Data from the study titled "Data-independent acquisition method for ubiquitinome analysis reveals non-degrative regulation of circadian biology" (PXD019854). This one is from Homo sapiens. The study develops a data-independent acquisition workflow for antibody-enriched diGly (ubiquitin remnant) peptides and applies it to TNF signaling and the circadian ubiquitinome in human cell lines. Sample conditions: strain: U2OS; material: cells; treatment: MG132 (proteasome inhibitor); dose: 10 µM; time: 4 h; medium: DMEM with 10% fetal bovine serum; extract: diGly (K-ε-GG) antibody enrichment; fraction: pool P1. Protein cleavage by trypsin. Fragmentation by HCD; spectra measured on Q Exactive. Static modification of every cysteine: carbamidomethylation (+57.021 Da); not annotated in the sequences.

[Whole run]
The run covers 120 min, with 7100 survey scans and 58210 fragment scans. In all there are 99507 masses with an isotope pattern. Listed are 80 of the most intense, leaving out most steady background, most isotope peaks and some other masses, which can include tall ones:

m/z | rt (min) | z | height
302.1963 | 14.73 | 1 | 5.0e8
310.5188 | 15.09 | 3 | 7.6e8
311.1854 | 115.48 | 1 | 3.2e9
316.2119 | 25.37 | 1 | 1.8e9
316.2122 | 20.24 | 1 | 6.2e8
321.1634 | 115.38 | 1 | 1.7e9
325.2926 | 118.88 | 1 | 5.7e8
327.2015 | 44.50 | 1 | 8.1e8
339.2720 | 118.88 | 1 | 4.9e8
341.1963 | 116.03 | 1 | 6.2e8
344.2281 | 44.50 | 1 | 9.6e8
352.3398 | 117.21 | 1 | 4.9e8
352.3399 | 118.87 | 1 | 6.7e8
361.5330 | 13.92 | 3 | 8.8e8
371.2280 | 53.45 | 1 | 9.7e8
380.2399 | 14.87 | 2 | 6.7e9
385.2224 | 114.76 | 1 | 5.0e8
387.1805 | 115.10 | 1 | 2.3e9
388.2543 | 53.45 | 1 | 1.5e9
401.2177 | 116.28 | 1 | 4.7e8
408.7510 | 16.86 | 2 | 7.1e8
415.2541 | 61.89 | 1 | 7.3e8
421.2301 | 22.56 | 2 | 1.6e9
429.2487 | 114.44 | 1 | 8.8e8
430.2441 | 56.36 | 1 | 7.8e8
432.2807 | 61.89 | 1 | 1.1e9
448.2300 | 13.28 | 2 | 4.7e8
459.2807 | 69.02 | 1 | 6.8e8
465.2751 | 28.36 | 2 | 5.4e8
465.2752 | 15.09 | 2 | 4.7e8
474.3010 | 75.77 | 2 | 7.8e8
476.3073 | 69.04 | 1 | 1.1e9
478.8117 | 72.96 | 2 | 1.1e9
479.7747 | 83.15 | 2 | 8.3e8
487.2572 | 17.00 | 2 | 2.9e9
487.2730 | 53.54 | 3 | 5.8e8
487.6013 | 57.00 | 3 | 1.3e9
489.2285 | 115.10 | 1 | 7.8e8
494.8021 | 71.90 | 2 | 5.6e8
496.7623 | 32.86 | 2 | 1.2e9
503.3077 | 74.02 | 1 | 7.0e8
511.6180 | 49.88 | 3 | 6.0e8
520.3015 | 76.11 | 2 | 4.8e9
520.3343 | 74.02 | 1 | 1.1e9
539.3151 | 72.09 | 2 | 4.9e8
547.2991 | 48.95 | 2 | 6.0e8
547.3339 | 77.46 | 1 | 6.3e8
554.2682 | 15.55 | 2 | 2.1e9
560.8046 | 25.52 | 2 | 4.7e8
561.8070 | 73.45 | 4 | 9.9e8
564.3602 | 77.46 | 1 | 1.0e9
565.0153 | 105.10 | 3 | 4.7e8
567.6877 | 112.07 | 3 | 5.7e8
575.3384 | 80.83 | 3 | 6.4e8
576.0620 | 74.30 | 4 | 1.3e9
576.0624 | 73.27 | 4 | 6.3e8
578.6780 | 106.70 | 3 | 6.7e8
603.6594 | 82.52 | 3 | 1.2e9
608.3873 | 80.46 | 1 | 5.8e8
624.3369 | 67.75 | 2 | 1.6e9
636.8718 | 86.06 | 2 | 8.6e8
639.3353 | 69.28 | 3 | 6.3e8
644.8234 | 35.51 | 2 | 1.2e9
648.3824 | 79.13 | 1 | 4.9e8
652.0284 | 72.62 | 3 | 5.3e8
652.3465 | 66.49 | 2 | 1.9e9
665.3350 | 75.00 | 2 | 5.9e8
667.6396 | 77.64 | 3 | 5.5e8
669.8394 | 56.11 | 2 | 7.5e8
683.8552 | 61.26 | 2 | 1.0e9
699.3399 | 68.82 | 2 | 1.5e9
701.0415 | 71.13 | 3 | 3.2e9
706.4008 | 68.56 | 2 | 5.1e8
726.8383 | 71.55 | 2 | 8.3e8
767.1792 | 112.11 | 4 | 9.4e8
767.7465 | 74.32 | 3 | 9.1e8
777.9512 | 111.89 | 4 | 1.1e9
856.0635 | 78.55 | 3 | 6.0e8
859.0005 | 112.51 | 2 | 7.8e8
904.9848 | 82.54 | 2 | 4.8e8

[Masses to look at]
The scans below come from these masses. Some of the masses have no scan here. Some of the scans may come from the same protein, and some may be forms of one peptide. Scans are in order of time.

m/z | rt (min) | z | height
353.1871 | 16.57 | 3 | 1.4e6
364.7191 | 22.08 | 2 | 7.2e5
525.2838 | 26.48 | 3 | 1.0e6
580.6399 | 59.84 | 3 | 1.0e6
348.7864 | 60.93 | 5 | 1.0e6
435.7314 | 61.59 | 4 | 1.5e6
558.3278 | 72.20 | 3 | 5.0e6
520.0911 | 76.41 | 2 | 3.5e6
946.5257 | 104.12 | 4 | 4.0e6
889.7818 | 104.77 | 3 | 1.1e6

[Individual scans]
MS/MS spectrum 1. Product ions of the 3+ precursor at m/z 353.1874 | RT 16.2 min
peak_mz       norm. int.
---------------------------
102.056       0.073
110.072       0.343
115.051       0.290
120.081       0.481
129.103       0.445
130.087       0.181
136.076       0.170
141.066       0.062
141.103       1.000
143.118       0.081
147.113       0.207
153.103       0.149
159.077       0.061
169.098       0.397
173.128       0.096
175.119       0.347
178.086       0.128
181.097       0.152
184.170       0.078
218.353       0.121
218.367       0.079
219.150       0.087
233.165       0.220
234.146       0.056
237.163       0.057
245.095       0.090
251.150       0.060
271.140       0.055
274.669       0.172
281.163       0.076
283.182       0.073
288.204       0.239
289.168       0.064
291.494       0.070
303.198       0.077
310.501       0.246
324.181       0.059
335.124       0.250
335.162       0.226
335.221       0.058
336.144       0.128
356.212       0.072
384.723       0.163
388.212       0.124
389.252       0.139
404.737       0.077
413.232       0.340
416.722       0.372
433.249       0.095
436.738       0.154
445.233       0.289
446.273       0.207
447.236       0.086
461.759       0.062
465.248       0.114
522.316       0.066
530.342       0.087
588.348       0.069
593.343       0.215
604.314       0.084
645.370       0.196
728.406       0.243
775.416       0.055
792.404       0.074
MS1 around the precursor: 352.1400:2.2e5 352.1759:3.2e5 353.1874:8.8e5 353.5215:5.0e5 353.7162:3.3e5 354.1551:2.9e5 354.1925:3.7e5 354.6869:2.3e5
Top candidate: APPM(+15.99)DK(+114.04)LR [confident]
Fragment assignments:
- 141.103: a2
- 169.098: b2
- 175.119: y1
- 413.232: y6-CH4SO++
- 445.233: y6++
- 728.406: y5-CH4SO
- 288.204: y2
- 645.370: y4
- 530.342: y3
- 792.404: y5

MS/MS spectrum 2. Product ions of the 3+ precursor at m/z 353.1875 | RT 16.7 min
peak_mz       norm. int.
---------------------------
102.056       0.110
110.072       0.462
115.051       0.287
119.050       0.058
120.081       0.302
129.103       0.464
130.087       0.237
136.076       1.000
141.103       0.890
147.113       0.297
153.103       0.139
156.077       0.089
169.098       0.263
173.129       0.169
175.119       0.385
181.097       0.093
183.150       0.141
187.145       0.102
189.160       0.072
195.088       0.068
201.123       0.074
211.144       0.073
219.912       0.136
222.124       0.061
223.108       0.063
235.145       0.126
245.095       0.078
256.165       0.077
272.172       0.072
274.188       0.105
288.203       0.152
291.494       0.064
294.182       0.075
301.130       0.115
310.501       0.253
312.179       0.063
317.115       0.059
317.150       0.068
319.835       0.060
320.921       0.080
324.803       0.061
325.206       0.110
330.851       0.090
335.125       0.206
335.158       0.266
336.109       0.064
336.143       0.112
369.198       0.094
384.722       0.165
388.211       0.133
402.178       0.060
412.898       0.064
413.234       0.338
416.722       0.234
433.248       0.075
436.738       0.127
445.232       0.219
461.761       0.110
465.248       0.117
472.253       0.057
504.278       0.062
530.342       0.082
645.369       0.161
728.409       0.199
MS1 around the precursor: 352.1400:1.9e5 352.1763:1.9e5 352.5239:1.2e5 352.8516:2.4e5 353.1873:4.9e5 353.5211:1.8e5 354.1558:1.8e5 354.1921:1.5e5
Same precursor as scan 1. Shared peaks include that scan's b2, y1, y2, y3, y4 and y6++.
Top candidate: APPM(+15.99)DK(+114.04)LR [confident]
Fragment assignments:
- 141.103: a2
- 175.119: y1
- 413.234: y6-CH4SO++
- 169.098: b2
- 445.232: y6++
- 728.409: y5-CH4SO
- 645.369: y4
- 288.203: y2
- 530.342: y3

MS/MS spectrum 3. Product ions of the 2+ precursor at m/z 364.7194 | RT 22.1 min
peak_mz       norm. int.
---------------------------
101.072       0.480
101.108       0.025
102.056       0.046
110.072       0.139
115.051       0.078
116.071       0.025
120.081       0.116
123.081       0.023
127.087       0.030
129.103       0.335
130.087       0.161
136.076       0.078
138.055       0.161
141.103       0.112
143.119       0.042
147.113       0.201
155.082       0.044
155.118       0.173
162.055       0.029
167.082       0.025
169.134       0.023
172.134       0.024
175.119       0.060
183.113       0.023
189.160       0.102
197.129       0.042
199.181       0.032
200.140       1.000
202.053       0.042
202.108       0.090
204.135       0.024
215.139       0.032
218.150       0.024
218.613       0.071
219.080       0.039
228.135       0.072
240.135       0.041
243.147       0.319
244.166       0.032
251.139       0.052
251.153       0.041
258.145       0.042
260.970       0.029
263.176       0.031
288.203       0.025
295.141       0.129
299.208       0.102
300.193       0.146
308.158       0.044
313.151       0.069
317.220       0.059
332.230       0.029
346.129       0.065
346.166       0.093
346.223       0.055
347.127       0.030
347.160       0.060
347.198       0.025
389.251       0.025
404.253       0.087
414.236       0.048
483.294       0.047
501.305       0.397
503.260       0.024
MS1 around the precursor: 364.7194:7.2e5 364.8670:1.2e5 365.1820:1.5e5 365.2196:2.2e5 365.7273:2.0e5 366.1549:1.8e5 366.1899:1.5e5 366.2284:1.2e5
Top candidate: VQPSLGK [leaning]
Fragment assignments:
- 200.140: a2
- 101.072: immonium Q
- 501.305: y5
- 129.103: y1-H2O
- 147.113: y1
- 130.087: y1-NH3
- 300.193: y3-NH3
- 295.141: internal QPS-H2O
- 299.208: y3-H2O
- 404.253: y4
- 228.135: b2
- 313.151: internal QPS
- 317.220: y3
- 483.294: y5-H2O
- 308.158: b3-NH3
- 258.145: internal SLG
- 251.153: y5++
- 240.135: internal SLG-H2O
- 101.108: immonium K
- 204.135: y2

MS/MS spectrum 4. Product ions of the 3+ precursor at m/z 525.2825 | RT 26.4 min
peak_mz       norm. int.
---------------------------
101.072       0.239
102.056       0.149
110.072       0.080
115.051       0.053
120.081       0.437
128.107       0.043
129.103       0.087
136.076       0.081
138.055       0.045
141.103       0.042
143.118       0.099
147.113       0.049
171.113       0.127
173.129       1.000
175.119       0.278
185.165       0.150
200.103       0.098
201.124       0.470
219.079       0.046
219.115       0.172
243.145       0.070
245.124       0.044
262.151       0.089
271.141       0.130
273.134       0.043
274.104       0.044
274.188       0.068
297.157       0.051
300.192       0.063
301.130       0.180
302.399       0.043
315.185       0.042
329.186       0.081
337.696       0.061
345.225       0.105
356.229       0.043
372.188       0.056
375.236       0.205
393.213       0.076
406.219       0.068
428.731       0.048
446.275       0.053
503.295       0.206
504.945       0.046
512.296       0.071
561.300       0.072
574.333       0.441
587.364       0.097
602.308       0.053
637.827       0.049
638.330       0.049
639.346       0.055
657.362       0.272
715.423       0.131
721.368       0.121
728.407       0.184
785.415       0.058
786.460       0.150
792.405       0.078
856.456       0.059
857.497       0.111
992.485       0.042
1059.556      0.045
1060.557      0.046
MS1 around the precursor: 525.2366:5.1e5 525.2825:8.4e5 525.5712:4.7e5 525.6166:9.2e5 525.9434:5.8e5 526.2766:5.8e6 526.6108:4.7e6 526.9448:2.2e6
Top candidate: TVVAGSSDAAQK(+114.04)AVR [confident]
Fragment assignments:
- 173.129: a2
- 201.124: b2
- 175.119: y1
- 101.072: immonium Q
- 786.460: y6
- 715.423: y5
- 271.141: internal AAQ
- 857.497: y7
- 345.225: y3
- 587.364: y4
- 274.188: y2
- 300.192: b3
- 638.330: y12++ iso1
- 637.827: y12++
- 1060.557: y9 iso1
- 1059.556: y9
- 274.104: internal SDA

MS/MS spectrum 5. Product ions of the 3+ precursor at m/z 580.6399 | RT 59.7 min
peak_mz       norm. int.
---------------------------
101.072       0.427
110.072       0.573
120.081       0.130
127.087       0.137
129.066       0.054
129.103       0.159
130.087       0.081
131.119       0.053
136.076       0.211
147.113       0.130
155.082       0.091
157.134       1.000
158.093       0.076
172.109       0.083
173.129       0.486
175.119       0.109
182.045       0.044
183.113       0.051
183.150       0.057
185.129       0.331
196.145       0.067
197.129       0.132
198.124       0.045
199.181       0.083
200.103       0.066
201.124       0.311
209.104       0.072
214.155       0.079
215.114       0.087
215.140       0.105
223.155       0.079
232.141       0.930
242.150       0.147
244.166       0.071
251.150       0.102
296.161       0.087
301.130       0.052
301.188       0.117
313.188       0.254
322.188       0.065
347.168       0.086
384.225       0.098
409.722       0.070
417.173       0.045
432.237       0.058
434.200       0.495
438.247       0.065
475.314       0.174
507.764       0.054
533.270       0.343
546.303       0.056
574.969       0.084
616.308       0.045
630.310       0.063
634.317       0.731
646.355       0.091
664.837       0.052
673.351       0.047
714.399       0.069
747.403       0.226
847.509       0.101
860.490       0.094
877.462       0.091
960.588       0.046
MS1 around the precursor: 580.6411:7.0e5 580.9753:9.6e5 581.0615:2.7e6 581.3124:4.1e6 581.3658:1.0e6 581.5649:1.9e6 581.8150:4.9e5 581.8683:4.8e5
Top candidate: QLAHIYHYYIHGPK [confident]
Fragment assignments:
- 110.072: immonium H
- 101.072: a1
- 313.188: b3
- 136.076: immonium Y
- 129.103: y1-H2O
- 242.150: b2
- 147.113: y1
- 301.188: y3
- 877.462: y7
- 296.161: b3-NH3
- 574.969: precursor-NH3+++
- 130.087: y1-NH3
- 214.155: a2
- 244.166: y2
- 714.399: y6
- 322.188: internal LAH
- 438.247: y4
- 546.303: b5-NH3
- 507.764: y8++

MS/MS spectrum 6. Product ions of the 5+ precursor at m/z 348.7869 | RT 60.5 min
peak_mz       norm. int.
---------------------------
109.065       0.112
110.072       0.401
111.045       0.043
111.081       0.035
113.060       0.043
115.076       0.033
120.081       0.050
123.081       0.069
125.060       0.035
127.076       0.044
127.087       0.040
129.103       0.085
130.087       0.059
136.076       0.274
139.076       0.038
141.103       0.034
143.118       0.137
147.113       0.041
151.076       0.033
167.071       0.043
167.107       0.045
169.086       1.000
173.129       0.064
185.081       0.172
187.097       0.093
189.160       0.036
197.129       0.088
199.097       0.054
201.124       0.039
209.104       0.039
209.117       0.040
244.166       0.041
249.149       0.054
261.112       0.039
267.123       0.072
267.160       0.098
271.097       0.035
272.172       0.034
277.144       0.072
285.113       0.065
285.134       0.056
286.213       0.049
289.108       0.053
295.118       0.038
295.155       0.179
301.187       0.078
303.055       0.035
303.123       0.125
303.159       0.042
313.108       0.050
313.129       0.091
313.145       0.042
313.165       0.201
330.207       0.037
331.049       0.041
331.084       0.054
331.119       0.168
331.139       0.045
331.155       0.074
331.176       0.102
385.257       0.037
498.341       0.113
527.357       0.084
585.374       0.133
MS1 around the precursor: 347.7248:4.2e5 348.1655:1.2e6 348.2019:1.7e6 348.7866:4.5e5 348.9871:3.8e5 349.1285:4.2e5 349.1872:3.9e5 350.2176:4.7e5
The same neutral mass as scan 5, at another charge. Recurring here: scan 5's y1, y2 and y3.
Top candidate: QLAHIYHYYIHGPK [tentative]
Fragment assignments:
- 110.072: immonium H
- 136.076: immonium Y
- 129.103: y1-H2O
- 301.187: y3
- 130.087: y1-NH3
- 244.166: y2
- 147.113: y1

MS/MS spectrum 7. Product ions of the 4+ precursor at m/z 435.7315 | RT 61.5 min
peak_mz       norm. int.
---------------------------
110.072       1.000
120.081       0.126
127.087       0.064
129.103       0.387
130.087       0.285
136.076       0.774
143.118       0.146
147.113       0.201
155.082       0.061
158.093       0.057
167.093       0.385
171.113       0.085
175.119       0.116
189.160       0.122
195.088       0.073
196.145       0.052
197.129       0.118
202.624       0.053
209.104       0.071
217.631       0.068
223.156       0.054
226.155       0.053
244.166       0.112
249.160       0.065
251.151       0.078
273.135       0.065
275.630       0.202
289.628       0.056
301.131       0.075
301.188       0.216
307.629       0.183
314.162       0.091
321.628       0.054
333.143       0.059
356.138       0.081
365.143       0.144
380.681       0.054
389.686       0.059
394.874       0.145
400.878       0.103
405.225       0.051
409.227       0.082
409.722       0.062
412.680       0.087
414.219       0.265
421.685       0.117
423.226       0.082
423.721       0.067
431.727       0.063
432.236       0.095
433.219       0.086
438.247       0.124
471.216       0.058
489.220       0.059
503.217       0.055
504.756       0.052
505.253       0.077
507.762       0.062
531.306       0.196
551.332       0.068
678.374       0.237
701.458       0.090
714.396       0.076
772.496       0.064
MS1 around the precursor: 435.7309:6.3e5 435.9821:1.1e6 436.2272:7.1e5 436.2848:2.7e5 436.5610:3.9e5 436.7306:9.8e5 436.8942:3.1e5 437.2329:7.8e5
Same neutral mass as scan 5, in a different charge state, but 2 min later. Recurring here: that scan's y1, y2, y3, y4, y6 and y8++.
Top candidate: QLAHIYHYYIHGPK [confident]
Fragment assignments:
- 110.072: immonium H
- 136.076: immonium Y
- 129.103: y1-H2O
- 130.087: y1-NH3
- 301.188: y3
- 147.113: y1
- 438.247: y4
- 244.166: y2
- 433.219: b4-NH3
- 423.226: b7-H2O++
- 505.253: b8-NH3++
- 714.396: y6
- 551.332: y5
- 423.721: b7-NH3++
- 507.762: y8++
- 226.155: y2-H2O
- 504.756: b8-H2O++
- 405.225: internal IHGP

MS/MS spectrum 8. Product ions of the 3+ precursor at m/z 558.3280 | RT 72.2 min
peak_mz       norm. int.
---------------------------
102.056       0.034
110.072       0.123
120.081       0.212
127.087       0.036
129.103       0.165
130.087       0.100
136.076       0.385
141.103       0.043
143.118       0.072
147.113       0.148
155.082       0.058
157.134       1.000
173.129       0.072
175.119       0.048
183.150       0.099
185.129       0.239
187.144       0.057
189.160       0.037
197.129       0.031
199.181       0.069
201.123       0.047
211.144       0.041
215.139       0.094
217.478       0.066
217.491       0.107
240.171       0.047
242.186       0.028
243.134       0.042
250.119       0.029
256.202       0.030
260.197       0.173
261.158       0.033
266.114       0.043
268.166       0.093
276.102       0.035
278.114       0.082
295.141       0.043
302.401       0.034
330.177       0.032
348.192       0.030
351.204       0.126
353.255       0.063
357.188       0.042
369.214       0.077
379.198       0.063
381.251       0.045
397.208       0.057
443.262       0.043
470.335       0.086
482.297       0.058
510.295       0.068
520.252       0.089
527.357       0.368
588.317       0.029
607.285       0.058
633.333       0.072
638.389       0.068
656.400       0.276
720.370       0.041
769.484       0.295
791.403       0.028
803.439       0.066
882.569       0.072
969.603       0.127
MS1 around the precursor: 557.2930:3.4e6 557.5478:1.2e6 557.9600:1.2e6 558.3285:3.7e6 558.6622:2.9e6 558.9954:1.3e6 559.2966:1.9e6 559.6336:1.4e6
Top candidate: AIYNK(+114.04)SIIEGPIIK [confident]
Fragment assignments:
- 157.134: a2
- 136.076: immonium Y
- 527.357: y5
- 769.484: y7
- 656.400: y6
- 185.129: b2
- 260.197: y2
- 129.103: y1-H2O
- 147.113: y1
- 969.603: y9
- 130.087: y1-NH3
- 183.150: internal PI-CO
- 215.139: internal IE-CO
- 268.166: internal GPI
- 520.252: internal YNK(+114.04)
- 470.335: y4
- 278.114: internal YN
- 173.129: internal SI-CO
- 882.569: y8
- 633.333: internal IYNK(+114.04)
- 638.389: y6-H2O
- 155.082: internal GP
- 607.285: internal YNK(+114.04)S
- 187.144: y3++
- 397.208: internal IEGP
- 201.123: internal SI
- 381.251: internal GPII
- 443.262: internal K(+114.04)SI
- 243.134: internal IE
- 357.188: internal NK(+114.04)
- 211.144: internal PI
- 127.087: internal GP-CO
- 102.056: immonium E
- 330.177: internal K(+114.04)S
- 348.192: b3
- 250.119: internal YN-CO
- 791.403: b6
- 242.186: y2-H2O

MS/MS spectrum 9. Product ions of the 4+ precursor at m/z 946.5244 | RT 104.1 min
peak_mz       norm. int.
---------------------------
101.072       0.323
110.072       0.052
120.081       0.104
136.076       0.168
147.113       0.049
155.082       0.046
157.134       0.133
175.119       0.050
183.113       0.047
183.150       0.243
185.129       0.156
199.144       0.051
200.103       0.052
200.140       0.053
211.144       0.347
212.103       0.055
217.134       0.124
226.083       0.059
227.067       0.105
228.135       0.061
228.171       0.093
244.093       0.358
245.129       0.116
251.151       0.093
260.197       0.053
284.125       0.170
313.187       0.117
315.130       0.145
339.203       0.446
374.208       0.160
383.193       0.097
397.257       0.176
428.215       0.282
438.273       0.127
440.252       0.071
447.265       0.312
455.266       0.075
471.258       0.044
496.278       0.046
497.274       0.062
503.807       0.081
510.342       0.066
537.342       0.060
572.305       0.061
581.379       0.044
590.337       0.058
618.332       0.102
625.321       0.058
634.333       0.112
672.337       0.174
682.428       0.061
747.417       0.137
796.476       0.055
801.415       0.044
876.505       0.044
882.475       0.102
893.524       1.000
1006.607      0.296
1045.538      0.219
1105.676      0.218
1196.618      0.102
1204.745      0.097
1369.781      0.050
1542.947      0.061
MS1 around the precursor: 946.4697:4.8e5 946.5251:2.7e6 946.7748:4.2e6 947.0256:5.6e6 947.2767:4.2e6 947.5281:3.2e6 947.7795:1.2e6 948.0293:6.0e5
Top candidate: LAQDPFPLYPGEVLEK(+114.04)DITPLQVVLPNTALHLK [confident]
Fragment assignments:
- 893.524: y8
- 339.203: internal PLQ
- 244.093: internal QD
- 211.144: internal PL
- 101.072: immonium Q
- 447.265: y8++
- 1006.607: y9
- 428.215: b4
- 183.150: internal PL-CO
- 1045.538: b9
- 1105.676: y10
- 397.257: y3
- 672.337: b6
- 284.125: internal PGE
- 136.076: immonium Y
- 374.208: internal PLY
- 185.129: b2
- 315.130: internal AQD
- 157.134: a2
- 438.273: internal PLQV
- 217.134: internal PF-CO
- 313.187: b3
- 245.129: internal PF
- 634.333: internal PNTALH
- 120.081: immonium F
- 882.475: b8
- 618.332: internal PFPLY
- 383.193: internal PGEV
- 1204.745: y11
- 251.151: internal LH
- 503.807: y9++
- 455.266: internal PFPL
- 440.252: internal TPLQ
- 510.342: y4
- 497.274: internal PNTAL
- 228.135: internal QV
- 572.305: internal K(+114.04)DIT
- 1542.947: y14
- 682.428: y6
- 537.342: internal PLQVV
- 625.321: internal PGEVLE
- 796.476: y7
- 212.103: internal PN
- 200.140: internal QV-CO
- 260.197: y2
- 110.072: immonium H
- 200.103: internal AQ
- 199.144: internal VV
- 1369.781: y24++
- 147.113: y1
- 155.082: internal PG
- 496.278: internal PGEVL
- 581.379: y5
- 471.258: internal K(+114.04)DI

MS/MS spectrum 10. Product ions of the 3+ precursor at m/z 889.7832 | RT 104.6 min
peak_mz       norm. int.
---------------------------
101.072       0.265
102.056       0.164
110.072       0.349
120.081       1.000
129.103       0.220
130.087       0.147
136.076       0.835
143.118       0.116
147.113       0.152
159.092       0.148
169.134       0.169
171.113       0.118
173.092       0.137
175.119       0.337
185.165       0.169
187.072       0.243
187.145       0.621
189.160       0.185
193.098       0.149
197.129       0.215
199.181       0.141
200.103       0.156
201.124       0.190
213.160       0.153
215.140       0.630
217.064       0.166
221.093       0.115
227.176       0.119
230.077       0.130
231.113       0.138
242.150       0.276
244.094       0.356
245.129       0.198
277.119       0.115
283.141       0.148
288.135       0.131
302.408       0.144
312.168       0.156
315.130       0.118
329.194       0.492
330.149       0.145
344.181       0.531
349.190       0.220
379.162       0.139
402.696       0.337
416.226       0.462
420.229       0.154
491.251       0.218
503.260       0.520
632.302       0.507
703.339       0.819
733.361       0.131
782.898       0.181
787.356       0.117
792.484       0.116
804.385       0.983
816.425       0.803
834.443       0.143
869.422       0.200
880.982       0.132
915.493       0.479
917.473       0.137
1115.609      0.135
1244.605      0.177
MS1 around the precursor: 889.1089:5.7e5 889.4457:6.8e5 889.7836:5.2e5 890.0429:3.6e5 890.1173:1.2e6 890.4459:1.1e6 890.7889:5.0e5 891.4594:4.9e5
Top candidate: TLEFPFVNGSAEIM(+15.99)SLVLAESSPGR [confident]
Fragment assignments:
- 120.081: immonium F
- 703.339: y7
- 816.425: y8
- 215.140: b2
- 187.145: a2
- 344.181: b3
- 503.260: y5
- 632.302: y6
- 329.194: y3
- 915.493: y9
- 416.226: y4
- 175.119: y1
- 491.251: b4
- 197.129: b2-H2O
- 245.129: internal FP
- 201.124: internal SL
- 185.165: internal LV-CO
- 102.056: immonium E
- 200.103: y4-NH3++
- 312.168: y3-NH3
- 213.160: internal LV
- 834.443: b7
- 1115.609: y11
- 277.119: internal EF

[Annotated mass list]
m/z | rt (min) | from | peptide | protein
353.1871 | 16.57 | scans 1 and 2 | APPM(+15.99)DK(+114.04)LR | SMCHD1
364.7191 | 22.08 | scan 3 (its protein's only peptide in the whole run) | VQPSLGK (uncertain) | RNASE1, if the peptide is right (rests on one peptide)
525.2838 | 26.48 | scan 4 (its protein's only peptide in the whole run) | TVVAGSSDAAQK(+114.04)AVR | DDAH2 (rests on one peptide)
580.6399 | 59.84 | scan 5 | QLAHIYHYYIHGPK | SMCHD1
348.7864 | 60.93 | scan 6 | QLAHIYHYYIHGPK (uncertain) | SMCHD1, if the peptide is right
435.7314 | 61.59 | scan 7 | QLAHIYHYYIHGPK | SMCHD1
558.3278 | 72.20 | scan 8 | AIYNK(+114.04)SIIEGPIIK | SMCHD1
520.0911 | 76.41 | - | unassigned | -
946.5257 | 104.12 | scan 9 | LAQDPFPLYPGEVLEK(+114.04)DITPLQVVLPNTALHLK | MVP
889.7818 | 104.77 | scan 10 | TLEFPFVNGSAEIM(+15.99)SLVLAESSPGR | SMCHD1

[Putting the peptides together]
- Scans 1, 2, 5, 7, 8 and 10: 4 peptides of Structural maintenance of chromosomes flexible hinge domain-containing protein 1 (SMCHD1, A6NHR9). These scans cover residues 345-358, 1345-1358, 1560-1584 and 1880-1887 of its 2005 residues. Scan 6 may belong here too.